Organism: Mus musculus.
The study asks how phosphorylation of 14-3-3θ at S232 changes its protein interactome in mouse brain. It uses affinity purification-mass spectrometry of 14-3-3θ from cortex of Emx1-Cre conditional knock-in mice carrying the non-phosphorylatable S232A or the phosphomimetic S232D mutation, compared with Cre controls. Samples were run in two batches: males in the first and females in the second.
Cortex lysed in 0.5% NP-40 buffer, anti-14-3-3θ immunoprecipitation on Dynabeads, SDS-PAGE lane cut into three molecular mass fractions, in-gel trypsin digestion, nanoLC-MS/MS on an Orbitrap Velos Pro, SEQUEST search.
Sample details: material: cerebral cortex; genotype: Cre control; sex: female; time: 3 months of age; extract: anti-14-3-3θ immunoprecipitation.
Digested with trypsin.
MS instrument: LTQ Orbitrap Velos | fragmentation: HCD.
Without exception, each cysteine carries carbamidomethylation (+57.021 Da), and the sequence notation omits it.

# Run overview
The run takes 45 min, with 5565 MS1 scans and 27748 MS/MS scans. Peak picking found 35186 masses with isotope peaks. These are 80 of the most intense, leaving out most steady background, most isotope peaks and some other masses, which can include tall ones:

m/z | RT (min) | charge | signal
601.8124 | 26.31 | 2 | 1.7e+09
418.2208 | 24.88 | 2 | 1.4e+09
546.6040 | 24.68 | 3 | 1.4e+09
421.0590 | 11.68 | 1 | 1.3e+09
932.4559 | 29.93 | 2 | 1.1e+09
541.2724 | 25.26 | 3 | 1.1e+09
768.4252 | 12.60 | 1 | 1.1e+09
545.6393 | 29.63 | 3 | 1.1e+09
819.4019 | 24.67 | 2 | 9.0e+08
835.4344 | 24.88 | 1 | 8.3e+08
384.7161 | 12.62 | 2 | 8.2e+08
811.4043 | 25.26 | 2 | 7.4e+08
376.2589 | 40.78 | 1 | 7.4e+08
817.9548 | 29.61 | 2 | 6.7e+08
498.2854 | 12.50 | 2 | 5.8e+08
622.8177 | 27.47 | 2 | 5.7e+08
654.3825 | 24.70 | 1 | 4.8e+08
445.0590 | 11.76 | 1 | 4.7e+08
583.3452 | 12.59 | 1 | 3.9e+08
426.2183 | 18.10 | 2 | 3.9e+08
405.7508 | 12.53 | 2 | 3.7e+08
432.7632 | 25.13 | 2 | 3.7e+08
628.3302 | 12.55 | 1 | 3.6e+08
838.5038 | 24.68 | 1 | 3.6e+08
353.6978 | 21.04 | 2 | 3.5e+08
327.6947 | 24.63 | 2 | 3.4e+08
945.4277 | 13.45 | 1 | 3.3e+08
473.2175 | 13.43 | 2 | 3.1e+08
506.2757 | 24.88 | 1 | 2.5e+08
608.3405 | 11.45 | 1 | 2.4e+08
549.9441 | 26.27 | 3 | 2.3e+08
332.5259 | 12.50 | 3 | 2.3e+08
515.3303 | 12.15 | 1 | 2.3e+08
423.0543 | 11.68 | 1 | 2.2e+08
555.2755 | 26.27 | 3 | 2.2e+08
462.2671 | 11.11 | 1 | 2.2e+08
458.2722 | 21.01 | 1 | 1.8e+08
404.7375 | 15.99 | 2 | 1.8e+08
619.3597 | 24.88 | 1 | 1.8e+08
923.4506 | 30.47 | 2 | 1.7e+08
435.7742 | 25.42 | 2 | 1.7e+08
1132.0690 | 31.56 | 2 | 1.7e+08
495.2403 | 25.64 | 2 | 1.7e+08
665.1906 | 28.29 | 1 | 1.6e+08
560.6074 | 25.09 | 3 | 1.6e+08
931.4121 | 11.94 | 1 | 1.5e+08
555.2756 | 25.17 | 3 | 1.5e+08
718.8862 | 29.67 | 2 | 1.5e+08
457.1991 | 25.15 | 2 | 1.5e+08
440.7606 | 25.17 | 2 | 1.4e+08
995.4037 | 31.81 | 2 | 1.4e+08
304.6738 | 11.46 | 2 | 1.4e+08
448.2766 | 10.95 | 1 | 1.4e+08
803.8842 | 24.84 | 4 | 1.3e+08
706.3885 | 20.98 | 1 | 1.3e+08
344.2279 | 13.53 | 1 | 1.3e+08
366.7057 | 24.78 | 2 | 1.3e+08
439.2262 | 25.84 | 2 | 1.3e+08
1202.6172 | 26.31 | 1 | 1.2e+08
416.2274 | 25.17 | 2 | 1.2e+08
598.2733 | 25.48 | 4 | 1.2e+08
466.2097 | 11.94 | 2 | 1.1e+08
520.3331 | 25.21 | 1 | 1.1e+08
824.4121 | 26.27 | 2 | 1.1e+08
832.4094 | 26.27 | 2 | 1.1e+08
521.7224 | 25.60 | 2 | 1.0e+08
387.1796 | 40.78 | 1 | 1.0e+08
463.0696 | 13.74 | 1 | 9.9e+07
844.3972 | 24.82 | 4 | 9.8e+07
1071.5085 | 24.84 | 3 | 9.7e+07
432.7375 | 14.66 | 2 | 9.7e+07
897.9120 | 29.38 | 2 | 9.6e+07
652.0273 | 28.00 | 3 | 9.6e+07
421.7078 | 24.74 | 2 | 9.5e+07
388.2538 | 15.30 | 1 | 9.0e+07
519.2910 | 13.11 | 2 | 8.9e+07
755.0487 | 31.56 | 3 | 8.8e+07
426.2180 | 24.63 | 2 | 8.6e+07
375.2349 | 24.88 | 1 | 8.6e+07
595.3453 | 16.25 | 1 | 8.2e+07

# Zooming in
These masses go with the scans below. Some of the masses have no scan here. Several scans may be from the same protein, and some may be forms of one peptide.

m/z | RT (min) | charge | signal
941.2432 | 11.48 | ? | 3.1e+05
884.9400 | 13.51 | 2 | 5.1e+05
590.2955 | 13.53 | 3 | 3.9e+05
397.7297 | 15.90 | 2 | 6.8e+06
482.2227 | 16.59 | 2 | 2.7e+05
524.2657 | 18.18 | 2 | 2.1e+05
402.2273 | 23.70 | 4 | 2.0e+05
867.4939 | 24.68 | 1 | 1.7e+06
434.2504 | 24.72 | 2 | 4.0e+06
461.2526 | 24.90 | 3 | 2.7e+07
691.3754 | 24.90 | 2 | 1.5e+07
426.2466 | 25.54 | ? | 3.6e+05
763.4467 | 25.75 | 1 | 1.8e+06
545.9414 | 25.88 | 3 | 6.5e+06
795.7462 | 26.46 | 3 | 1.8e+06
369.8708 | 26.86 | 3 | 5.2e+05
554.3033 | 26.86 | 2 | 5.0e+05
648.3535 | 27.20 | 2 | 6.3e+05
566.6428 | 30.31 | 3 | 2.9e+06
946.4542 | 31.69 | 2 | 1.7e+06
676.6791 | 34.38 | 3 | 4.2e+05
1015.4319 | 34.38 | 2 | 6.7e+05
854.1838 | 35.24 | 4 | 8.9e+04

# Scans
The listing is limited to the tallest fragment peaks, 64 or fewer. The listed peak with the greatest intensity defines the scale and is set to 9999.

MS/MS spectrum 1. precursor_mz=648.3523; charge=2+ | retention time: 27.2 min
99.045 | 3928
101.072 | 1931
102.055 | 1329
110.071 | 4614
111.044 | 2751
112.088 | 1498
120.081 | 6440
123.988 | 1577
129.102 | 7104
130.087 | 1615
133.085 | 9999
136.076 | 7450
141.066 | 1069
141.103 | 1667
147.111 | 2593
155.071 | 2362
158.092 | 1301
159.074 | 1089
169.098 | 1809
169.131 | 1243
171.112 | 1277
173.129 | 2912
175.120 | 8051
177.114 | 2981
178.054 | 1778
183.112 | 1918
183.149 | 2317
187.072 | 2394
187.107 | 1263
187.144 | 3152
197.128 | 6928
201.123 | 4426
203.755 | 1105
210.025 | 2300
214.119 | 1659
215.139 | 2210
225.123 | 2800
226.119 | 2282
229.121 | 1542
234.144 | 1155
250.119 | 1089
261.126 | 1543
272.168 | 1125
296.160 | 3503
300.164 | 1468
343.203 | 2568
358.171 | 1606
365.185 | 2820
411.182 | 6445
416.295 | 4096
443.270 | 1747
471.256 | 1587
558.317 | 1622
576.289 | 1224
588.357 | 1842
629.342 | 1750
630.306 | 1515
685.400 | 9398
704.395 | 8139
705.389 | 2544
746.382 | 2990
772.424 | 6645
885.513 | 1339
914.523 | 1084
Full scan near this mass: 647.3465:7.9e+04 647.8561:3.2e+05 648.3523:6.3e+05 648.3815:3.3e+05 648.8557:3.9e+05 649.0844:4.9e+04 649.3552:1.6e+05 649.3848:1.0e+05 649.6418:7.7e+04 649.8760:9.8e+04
Candidate peptides: {"[Gln->pyro-Glu]-QIADLSPGDKLR": "confident"}
Annotated peaks: 101.072 -> imm. Q, 112.088 -> imm. R-17, 158.092 -> y1-17, 175.120 -> y1, 197.128 -> a2, 225.123 -> b2, 296.160 -> b3, 343.203 -> y6^2+, 411.182 -> b4, 416.295 -> y3, 443.270 -> y8^2+, 588.357 -> y5, 685.400 -> y6, 772.424 -> y7, 885.513 -> y8

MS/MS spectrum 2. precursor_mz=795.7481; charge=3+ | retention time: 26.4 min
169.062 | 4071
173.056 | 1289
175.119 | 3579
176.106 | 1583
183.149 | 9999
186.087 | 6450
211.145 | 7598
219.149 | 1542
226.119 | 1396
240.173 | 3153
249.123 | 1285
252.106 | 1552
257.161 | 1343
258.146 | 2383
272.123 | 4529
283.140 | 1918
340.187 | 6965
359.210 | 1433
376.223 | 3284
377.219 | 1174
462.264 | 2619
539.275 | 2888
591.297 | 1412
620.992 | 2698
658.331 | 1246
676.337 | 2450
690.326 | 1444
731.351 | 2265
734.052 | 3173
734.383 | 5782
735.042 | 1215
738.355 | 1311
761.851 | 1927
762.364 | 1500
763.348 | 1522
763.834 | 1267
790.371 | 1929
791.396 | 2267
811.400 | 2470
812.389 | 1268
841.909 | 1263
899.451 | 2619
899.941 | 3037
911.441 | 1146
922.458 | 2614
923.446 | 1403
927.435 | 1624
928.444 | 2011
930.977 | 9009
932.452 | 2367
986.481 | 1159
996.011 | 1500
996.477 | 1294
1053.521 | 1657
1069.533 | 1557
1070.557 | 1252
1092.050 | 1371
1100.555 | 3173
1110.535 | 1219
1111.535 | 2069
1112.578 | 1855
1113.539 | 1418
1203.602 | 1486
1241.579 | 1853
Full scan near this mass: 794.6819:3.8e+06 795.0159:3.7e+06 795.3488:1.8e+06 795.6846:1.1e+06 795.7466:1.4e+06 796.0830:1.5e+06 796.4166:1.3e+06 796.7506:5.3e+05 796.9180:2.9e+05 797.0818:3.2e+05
Candidate peptides: {"GQPLEPK[Methyl]VYTMGPPREELSSR": "doubtful"}
Annotated peaks: 169.062 -> b2-17, 175.119 -> y1, 186.087 -> b2, 283.140 -> b3, 340.187 -> int PLE, 462.264 -> y4, 658.331 -> b12^2+, 734.052 -> y19^3+, 734.383 -> int PK[Methyl]VYTM, 811.400 -> y14^2+, 922.458 -> y16-17^2+, 930.977 -> y16^2+, 1053.521 -> y9-17, 1070.557 -> y9, 1092.050 -> y19-17^2+, 1100.555 -> y19^2+, 1110.535 -> y10-17, 1241.579 -> y11-17

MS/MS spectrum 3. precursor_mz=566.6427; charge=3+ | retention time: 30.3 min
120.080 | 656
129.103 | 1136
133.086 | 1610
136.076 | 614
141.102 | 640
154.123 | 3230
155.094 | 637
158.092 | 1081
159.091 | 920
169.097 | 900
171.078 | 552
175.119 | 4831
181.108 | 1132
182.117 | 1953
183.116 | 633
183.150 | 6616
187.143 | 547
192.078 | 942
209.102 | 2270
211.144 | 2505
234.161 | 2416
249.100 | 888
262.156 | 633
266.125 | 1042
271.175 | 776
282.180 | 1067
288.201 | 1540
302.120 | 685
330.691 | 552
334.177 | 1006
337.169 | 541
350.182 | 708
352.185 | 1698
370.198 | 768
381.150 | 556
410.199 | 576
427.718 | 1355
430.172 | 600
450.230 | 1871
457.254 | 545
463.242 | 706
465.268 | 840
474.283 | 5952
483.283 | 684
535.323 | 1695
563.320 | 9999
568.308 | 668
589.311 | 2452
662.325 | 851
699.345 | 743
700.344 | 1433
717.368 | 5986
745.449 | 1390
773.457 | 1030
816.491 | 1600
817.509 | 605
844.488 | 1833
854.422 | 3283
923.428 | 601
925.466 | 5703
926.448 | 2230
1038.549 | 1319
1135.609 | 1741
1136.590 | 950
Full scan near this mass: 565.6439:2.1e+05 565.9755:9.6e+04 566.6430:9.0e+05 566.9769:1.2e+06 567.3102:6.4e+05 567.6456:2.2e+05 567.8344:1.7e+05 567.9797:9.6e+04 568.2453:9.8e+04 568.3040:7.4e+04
Candidate peptides: none found

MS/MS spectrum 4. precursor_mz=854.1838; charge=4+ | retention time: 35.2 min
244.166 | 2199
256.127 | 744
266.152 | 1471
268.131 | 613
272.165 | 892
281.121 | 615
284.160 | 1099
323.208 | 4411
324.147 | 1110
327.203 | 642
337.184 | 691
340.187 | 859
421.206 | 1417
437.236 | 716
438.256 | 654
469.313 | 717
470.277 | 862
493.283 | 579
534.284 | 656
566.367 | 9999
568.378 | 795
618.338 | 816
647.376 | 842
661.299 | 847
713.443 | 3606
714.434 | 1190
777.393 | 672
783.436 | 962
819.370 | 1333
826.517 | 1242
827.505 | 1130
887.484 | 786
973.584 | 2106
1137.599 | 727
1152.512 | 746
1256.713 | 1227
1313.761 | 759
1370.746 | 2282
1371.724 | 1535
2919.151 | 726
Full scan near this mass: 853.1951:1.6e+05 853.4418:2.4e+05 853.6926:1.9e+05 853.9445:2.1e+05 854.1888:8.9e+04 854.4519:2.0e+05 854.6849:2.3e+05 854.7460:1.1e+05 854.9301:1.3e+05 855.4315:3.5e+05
Candidate peptides: {"VESKYGPPCPPCPAPEFEGGPSVFLFPPKPK at M+1": "fairly confident"}
Annotated peaks: 244.166 -> y2, 266.152 -> int PAP, 284.160 -> int PSV, 323.208 -> int PPK, 421.206 -> b8-17^2+, 469.313 -> y4, 470.277 -> int FPPK, 566.367 -> y5, 819.370 -> b15^2+, 826.517 -> y7, 973.584 -> y8, 1313.761 -> y12

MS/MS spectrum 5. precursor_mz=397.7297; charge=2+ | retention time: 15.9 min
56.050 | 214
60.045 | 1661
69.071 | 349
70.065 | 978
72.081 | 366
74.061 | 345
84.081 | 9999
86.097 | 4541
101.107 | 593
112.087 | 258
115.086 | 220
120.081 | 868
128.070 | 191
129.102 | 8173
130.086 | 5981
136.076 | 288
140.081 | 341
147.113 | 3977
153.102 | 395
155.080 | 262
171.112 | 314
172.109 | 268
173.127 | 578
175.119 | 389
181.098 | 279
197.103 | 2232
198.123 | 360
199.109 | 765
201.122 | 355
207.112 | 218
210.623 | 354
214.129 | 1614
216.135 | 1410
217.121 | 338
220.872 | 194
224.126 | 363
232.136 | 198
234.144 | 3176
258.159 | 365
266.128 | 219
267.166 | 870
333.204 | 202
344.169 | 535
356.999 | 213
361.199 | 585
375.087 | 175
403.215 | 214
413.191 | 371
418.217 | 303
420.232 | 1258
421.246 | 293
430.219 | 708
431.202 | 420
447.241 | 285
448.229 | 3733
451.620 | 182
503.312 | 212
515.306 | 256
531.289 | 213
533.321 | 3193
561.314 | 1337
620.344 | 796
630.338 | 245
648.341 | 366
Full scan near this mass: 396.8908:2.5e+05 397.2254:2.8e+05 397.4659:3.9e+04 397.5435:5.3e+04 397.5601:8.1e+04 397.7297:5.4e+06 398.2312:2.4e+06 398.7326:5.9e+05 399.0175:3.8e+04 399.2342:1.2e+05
Candidate peptides: {"GFRSLSK": "doubtful"}
Annotated peaks: 60.045 -> imm. S, 84.081 -> imm. K-17, 86.097 -> imm. L/I, 101.107 -> imm. K, 112.087 -> imm. R-17, 120.081 -> imm. F, 129.102 -> y1-18, 130.086 -> y1-17, 147.113 -> y1, 173.127 -> int SL-28, 201.122 -> int SL, 216.135 -> y2-18, 217.121 -> y2-17, 234.144 -> y2, 333.204 -> a3, 344.169 -> b3-17, 361.199 -> b3, 420.232 -> a4, 430.219 -> b4-18, 431.202 -> b4-17, 448.229 -> b4, 533.321 -> a5, 561.314 -> b5, 630.338 -> b6-18, 648.341 -> b6

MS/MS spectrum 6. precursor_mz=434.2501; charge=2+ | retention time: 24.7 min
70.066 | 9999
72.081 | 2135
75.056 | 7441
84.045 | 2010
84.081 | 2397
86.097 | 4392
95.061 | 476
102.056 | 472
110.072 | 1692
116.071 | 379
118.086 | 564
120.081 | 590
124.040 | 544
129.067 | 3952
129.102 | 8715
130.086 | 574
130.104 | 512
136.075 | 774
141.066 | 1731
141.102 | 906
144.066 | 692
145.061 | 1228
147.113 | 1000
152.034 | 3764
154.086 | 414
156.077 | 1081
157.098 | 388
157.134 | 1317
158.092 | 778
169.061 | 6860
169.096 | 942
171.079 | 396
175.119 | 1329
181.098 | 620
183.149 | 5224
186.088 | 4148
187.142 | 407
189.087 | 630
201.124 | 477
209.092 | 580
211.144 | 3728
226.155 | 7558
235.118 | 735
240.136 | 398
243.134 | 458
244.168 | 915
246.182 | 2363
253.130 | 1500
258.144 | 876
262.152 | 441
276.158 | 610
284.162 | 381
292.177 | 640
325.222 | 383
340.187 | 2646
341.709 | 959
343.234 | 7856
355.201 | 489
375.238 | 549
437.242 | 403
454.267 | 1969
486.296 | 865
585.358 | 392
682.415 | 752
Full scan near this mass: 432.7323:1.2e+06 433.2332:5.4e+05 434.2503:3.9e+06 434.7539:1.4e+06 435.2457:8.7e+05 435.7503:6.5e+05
Candidate peptides: {"GQPLEPKV": "confident"}
Annotated peaks: 70.066 -> imm. P, 72.081 -> imm. V, 84.045 -> imm. E-18, 84.081 -> imm. K-17, 86.097 -> imm. L/I, 102.056 -> imm. E, 118.086 -> y1, 158.092 -> a2, 169.061 -> b2-17, 186.088 -> b2, 246.182 -> y2, 325.222 -> y3-18, 340.187 -> int PLE, 341.709 -> y6^2+, 343.234 -> y3, 437.242 -> int PLEP, 454.267 -> y4-18, 585.358 -> y5, 682.415 -> y6

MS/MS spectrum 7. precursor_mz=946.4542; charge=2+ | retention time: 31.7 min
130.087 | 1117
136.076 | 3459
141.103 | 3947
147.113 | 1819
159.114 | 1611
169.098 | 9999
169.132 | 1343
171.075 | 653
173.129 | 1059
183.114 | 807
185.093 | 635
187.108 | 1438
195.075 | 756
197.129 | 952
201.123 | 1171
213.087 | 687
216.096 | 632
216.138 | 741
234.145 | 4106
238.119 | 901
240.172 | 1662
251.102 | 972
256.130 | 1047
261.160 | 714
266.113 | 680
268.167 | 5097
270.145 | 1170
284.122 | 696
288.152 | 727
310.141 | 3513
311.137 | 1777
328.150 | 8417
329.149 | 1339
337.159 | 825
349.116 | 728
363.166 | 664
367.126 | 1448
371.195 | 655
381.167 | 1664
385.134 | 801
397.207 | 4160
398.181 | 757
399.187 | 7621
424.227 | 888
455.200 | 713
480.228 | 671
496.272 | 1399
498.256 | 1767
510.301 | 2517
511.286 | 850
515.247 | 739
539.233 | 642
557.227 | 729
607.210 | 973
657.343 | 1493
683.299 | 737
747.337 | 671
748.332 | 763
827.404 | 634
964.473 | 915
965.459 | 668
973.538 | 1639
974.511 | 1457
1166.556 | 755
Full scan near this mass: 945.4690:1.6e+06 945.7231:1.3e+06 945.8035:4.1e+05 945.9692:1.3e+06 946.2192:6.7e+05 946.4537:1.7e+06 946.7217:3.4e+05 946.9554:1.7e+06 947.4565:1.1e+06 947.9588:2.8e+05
Candidate peptides: no reliable match

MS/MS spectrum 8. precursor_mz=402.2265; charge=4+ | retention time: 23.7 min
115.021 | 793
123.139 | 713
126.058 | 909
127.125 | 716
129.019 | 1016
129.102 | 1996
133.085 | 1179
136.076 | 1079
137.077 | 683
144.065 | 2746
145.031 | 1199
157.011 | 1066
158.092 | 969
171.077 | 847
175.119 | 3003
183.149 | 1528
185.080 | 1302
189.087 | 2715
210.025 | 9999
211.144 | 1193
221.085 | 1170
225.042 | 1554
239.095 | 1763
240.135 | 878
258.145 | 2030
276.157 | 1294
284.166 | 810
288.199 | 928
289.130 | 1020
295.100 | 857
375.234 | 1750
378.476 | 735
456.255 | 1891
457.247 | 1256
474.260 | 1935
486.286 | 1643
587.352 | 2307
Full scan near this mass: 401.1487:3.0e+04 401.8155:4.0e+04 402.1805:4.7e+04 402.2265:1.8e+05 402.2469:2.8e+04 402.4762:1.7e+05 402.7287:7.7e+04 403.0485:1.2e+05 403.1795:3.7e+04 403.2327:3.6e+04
Candidate peptides: unassigned

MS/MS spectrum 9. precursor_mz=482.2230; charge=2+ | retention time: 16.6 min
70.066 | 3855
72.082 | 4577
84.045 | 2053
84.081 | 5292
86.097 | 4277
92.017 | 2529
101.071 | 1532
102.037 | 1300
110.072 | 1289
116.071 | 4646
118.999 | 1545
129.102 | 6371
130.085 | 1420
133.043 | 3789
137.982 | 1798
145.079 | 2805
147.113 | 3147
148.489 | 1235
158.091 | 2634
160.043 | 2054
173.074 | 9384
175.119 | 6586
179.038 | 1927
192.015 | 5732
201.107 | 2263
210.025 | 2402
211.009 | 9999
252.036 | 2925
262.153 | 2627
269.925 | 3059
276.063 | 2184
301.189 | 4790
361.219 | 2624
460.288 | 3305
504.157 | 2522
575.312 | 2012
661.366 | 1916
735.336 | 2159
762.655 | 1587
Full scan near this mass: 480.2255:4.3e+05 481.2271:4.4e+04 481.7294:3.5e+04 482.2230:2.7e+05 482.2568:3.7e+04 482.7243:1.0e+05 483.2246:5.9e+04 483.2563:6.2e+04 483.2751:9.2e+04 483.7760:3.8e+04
Candidate peptides: {"MPCDTLAR": "confident"}
Annotated peaks: 70.066 -> imm. P, 86.097 -> imm. L/I, 133.043 -> imm. C(cam), 158.091 -> y1-17, 175.119 -> y1, 201.107 -> a2, 460.288 -> y4, 504.157 -> b4, 575.312 -> y5, 735.336 -> y6

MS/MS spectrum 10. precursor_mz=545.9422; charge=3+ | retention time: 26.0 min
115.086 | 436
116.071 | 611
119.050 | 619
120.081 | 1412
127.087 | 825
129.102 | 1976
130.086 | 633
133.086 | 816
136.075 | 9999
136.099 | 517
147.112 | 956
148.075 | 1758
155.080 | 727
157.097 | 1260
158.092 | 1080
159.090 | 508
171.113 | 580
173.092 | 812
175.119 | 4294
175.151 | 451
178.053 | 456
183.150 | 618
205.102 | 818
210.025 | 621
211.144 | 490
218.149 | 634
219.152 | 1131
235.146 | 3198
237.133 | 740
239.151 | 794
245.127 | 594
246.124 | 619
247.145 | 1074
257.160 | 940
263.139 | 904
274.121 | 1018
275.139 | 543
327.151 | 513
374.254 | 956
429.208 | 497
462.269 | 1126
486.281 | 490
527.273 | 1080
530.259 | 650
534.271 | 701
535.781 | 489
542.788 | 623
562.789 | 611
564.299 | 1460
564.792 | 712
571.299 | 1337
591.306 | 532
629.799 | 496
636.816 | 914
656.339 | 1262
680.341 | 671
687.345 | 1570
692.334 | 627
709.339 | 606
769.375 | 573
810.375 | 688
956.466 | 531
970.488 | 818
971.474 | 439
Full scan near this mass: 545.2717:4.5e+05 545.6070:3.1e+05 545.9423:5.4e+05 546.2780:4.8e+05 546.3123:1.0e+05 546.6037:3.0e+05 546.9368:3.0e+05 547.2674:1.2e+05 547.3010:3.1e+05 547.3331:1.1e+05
Candidate peptides: {"VYTMGPPRE[Methyl]ELSSR": "tentative", "VYTMGPPR[Methyl]EELSSR": "doubtful", "VYTMGPPREE[Methyl]LSSR": "doubtful"}
Annotated peaks (top candidate): 127.087 -> int GP-28, 136.075 -> imm. Y, 155.080 -> int GP, 158.092 -> y1-17, 175.119 -> y1, 235.146 -> a2, 245.127 -> b2-18, 263.139 -> b2, 429.208 -> int RE[Methyl]E, 462.269 -> y4, 534.271 -> y9-17^2+, 542.788 -> y9^2+, 562.789 -> y10-17^2+, 571.299 -> y10^2+, 591.306 -> y5, 636.816 -> y11^2+, 687.345 -> y12^2+, 970.488 -> y8-17

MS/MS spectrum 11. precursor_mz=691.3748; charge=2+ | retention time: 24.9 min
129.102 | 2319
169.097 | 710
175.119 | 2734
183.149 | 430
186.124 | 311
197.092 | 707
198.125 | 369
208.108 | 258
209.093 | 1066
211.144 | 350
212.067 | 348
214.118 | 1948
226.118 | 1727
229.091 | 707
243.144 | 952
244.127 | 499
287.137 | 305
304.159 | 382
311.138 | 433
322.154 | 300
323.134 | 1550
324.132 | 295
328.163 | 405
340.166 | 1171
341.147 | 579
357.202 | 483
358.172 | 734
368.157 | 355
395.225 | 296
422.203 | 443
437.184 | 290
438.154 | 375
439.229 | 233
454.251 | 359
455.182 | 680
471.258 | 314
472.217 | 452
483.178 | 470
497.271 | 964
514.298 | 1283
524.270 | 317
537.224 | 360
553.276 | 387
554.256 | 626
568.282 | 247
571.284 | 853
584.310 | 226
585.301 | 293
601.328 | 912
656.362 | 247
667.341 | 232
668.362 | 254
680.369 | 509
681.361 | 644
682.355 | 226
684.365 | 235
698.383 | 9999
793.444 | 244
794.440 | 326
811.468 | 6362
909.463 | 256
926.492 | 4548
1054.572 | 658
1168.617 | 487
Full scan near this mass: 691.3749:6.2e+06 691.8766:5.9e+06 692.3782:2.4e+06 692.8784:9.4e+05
Candidate peptides: {"VNNKDLPSPIER": "confident"}
Annotated peaks: 175.119 -> y1, 183.149 -> int LP-28, 186.124 -> a2, 197.092 -> b2-17, 211.144 -> int LP, 214.118 -> b2, 229.091 -> int NN, 243.144 -> int NK, 244.127 -> int KD, 287.137 -> y2-17, 304.159 -> y2, 311.138 -> b3-17, 328.163 -> b3, 358.172 -> int NKD, 439.229 -> b4-17, 471.258 -> int NKDL, 472.217 -> int NNKD, 497.271 -> y4-17, 514.298 -> y4, 524.270 -> int PSPIE, 553.276 -> b5-18, 554.256 -> b5-17, 571.284 -> b5, 584.310 -> y5-17, 601.328 -> y5, 667.341 -> b6-17, 680.369 -> y6-18, 681.361 -> y6-17, 684.365 -> b6, 698.383 -> y6, 793.444 -> y7-18, 794.440 -> y7-17, 811.468 -> y7, 909.463 -> y8-17, 926.492 -> y8, 1054.572 -> y9, 1168.617 -> y10

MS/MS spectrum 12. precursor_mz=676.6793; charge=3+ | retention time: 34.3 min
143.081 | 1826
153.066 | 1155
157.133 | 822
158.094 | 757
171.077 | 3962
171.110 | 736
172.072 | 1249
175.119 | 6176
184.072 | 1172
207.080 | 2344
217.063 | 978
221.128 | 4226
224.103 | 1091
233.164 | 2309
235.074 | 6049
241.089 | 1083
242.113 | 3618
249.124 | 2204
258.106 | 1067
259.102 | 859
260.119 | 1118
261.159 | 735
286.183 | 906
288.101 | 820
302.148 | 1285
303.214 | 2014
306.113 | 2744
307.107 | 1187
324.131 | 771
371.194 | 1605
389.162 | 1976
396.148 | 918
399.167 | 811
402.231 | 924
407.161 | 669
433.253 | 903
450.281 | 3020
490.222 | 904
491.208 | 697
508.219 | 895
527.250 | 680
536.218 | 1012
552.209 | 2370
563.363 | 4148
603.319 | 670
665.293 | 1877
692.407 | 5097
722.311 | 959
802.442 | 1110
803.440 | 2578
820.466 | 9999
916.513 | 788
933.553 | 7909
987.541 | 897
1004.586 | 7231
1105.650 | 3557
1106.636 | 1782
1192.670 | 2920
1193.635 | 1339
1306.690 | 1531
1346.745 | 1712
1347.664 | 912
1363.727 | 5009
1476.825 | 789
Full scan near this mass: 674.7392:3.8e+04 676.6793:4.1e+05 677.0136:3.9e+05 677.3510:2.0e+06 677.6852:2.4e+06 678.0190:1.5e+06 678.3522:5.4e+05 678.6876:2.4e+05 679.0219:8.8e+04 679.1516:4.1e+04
Candidate peptides: {"M[Oxidation]SS[Dehydrated]TFIGNSTAIQELFKR": "tentative", "M[Oxidation]SST[Dehydrated]FIGNSTAIQELFKR": "doubtful", "M[Oxidation]S[Dehydrated]STFIGNSTAIQELFKR": "doubtful"}
Annotated peaks (top candidate): 158.094 -> y1-17, 171.077 -> b2-64, 172.072 -> int GN, 175.119 -> y1, 207.080 -> a2, 217.063 -> b2-18, 221.128 -> int TF-28, 233.164 -> int FI-28, 235.074 -> b2, 249.124 -> int TF, 258.106 -> int QE, 259.102 -> int GNS, 261.159 -> int FI, 286.183 -> y2-17, 303.214 -> y2, 371.194 -> int IQE, 433.253 -> y3-17, 450.281 -> y3, 552.209 -> b5, 563.363 -> y4, 665.293 -> b6, 692.407 -> y5, 722.311 -> b7, 802.442 -> y6-18, 803.440 -> y6-17, 820.466 -> y6, 916.513 -> y7-17, 933.553 -> y7, 1004.586 -> y8, 1105.650 -> y9, 1192.670 -> y10, 1306.690 -> y11, 1363.727 -> y12, 1476.825 -> y13

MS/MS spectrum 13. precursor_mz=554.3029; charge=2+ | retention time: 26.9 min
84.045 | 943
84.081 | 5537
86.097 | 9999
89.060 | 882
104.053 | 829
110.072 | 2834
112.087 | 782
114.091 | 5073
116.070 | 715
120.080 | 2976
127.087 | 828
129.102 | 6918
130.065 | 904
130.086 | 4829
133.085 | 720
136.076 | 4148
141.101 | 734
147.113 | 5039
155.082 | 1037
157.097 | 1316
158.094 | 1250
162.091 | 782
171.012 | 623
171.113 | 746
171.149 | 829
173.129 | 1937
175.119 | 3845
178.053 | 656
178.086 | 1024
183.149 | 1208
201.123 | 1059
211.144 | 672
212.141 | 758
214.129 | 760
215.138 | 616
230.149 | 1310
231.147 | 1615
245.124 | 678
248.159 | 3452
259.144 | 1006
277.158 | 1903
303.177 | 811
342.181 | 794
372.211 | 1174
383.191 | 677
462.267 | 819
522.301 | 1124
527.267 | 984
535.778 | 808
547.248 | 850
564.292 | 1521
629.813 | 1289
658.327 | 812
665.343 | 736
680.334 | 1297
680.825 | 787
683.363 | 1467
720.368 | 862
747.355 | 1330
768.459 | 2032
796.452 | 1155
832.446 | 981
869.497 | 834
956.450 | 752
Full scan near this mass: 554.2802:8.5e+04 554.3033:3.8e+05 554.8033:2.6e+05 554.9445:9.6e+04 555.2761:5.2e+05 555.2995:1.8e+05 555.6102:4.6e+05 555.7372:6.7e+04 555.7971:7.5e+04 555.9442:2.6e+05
Candidate peptides: {"GRWM[Oxidation]LSLTK": "confident"}
Annotated peaks: 84.081 -> imm. K-17, 86.097 -> imm. L/I, 104.053 -> imm. M, 112.087 -> imm. R-17, 129.102 -> y1-18, 130.086 -> y1-17, 147.113 -> y1, 214.129 -> b2, 230.149 -> y2-18, 248.159 -> y2, 372.211 -> a3, 522.301 -> parent-64^2+, 547.248 -> b4, 683.363 -> b6-64, 747.355 -> b6

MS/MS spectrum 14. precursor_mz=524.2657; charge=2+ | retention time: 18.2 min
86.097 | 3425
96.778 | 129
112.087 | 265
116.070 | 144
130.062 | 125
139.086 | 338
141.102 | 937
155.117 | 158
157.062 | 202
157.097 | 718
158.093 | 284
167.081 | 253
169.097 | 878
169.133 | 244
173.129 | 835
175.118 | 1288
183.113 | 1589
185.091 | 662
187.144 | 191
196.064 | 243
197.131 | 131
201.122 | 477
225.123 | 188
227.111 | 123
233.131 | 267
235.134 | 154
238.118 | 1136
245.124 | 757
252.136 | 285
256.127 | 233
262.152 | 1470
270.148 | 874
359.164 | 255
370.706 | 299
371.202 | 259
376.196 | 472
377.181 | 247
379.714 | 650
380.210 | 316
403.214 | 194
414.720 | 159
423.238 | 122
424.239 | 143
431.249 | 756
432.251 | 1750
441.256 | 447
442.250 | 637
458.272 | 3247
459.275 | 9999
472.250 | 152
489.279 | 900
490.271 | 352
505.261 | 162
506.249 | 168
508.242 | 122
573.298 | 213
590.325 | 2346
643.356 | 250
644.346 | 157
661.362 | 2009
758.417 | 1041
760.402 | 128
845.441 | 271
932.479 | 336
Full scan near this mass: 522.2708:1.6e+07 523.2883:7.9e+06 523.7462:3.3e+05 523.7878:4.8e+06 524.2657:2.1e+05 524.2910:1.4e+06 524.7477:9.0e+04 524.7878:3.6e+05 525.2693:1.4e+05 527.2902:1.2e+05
Candidate peptides: {"M[Oxidation]AAPAASGLSR": "confident"}
Annotated peaks: 86.097 -> imm. L/I, 112.087 -> imm. R-17, 158.093 -> y1-17, 175.118 -> y1, 245.124 -> y2-17, 262.152 -> y2, 370.706 -> y8-18^2+, 371.202 -> y8-17^2+, 379.714 -> y8^2+, 432.251 -> y4, 573.298 -> y6-17, 590.325 -> y6, 643.356 -> y7-18, 644.346 -> y7-17, 661.362 -> y7, 758.417 -> y8

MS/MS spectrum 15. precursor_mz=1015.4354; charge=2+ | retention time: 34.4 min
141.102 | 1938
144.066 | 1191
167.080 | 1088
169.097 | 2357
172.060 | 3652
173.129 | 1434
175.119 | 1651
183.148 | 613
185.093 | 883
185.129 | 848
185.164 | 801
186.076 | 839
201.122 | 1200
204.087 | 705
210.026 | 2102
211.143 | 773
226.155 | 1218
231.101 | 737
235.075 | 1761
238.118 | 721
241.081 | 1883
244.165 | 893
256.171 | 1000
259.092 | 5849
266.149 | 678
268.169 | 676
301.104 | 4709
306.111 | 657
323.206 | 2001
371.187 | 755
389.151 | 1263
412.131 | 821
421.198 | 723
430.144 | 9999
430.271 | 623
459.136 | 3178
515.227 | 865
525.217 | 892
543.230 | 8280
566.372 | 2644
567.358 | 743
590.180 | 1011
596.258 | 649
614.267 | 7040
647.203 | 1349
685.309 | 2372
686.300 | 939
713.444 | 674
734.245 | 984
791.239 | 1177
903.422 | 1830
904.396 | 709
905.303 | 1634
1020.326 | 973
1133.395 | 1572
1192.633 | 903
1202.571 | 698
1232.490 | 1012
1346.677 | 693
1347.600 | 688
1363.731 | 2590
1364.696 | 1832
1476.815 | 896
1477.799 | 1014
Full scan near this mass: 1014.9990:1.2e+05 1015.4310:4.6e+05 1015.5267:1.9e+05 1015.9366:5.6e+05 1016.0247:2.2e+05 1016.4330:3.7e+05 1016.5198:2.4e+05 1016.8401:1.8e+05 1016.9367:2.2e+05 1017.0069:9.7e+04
Candidate peptides: no reliable match

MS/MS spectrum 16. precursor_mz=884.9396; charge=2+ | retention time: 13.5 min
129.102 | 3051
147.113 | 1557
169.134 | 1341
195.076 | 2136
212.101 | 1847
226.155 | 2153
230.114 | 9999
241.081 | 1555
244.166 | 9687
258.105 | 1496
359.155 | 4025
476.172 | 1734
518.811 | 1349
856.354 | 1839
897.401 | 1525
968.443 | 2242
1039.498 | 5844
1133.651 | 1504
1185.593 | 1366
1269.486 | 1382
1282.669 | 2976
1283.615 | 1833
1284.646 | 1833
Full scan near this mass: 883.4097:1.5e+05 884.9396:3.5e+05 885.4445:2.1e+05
Candidate peptides: {"TQEQPPGSKEDSVAAPK": "fairly confident"}
Annotated peaks: 129.102 -> y1-18, 147.113 -> y1, 212.101 -> b2-18, 226.155 -> y2-18, 230.114 -> b2, 244.166 -> y2, 359.155 -> b3, 1282.669 -> y13

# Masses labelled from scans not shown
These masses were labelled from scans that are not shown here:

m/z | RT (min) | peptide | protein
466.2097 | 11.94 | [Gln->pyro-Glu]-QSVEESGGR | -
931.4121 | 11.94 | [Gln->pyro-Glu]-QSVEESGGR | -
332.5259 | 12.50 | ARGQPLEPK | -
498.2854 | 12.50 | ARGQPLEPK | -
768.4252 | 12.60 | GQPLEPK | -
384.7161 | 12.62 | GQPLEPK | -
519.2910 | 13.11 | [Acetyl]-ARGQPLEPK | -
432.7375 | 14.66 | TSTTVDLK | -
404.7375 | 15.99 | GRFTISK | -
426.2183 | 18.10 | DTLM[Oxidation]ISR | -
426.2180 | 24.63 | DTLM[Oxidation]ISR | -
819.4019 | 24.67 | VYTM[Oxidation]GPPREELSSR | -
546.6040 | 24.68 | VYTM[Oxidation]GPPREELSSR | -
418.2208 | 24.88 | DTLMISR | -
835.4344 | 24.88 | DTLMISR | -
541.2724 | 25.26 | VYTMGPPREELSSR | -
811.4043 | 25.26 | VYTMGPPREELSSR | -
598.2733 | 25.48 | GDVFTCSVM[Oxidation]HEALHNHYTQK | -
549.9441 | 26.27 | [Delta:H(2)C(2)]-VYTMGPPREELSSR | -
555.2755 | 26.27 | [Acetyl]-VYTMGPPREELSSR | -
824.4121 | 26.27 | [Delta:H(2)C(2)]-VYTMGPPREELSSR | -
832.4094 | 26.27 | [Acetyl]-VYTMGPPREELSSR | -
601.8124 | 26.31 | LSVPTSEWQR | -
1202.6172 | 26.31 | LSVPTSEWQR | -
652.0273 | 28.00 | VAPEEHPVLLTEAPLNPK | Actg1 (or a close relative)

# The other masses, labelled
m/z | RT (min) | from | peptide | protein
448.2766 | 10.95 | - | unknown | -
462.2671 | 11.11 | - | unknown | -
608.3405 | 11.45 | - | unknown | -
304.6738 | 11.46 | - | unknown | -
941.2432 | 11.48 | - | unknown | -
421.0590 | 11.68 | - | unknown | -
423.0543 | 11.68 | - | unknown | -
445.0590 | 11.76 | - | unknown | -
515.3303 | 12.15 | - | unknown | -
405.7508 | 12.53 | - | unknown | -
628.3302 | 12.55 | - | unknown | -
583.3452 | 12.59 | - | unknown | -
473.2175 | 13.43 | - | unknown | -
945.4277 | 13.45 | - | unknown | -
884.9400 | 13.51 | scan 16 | TQEQPPGSKEDSVAAPK | Arhgap23
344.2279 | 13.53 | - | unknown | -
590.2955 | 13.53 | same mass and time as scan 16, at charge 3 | TQEQPPGSKEDSVAAPK | Arhgap23
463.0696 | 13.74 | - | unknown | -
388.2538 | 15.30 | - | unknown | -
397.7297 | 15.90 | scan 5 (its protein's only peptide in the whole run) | GFRSLSK (only a guess) | Cylc1, if the peptide is right (rests on one peptide)
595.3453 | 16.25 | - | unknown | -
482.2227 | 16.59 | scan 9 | MPCDTLAR | Arhgap23
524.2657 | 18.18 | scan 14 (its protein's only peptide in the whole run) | M[Oxidation]AAPAASGLSR | Atp5po (rests on one peptide)
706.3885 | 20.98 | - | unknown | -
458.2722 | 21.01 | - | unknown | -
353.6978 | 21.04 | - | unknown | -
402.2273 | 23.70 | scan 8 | unknown | -
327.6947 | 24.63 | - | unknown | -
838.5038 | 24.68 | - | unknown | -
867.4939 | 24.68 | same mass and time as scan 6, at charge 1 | GQPLEPKV | -
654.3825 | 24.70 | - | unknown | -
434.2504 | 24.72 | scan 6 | GQPLEPKV | -
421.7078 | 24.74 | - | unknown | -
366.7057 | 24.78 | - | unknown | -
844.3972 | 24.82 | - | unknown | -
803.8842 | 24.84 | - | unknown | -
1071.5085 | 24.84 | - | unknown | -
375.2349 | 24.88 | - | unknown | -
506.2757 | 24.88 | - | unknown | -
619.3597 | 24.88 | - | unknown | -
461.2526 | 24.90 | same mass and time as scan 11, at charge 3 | VNNKDLPSPIER | Ighg2b
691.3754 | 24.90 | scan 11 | VNNKDLPSPIER | Ighg2b
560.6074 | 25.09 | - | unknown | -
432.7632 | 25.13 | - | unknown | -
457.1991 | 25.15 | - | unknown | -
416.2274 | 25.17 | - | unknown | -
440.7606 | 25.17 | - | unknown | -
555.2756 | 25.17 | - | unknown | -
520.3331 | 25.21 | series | probably an ethoxylated polymer, in a series with steps of C2H4O | -
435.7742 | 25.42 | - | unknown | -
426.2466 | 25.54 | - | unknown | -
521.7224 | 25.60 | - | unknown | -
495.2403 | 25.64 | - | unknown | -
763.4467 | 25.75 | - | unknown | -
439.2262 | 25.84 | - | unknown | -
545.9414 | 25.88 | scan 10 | VYTMGPPRE[Methyl]ELSSR (site uncertain) | -
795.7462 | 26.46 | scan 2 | GQPLEPK[Methyl]VYTMGPPREELSSR (only a guess) | -
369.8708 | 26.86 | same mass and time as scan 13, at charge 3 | GRWM[Oxidation]LSLTK | Cnp
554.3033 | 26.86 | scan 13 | GRWM[Oxidation]LSLTK | Cnp
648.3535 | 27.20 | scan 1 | [Gln->pyro-Glu]-QIADLSPGDKLR | Nckipsd
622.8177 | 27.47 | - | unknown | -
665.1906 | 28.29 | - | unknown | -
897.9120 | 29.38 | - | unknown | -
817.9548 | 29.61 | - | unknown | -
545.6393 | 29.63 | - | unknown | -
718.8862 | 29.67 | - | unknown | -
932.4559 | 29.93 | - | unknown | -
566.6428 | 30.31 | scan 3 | unknown | -
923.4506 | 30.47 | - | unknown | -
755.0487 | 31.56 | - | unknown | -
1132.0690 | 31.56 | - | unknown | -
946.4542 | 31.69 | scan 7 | unknown | -
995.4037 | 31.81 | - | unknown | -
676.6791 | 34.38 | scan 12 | M[Oxidation]SS[Dehydrated]TFIGNSTAIQELFKR (site uncertain) | Tubb3
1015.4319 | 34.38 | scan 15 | unknown | -
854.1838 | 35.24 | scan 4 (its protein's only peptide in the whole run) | VESKYGPPCPPCPAPEFEGGPSVFLFPPKPK at M+1 | Anti-lox-1 15C4 heavy chain (A0A097PUG1) (rests on one peptide)
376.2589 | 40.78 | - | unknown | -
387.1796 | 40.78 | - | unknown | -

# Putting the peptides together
- Scans 9 and 16: 2 peptides of Rho GTPase-activating protein 23 (Arhgap23, Q69ZH9). These scans cover residues 864-880 and 1302-1309 of its 1483 residues.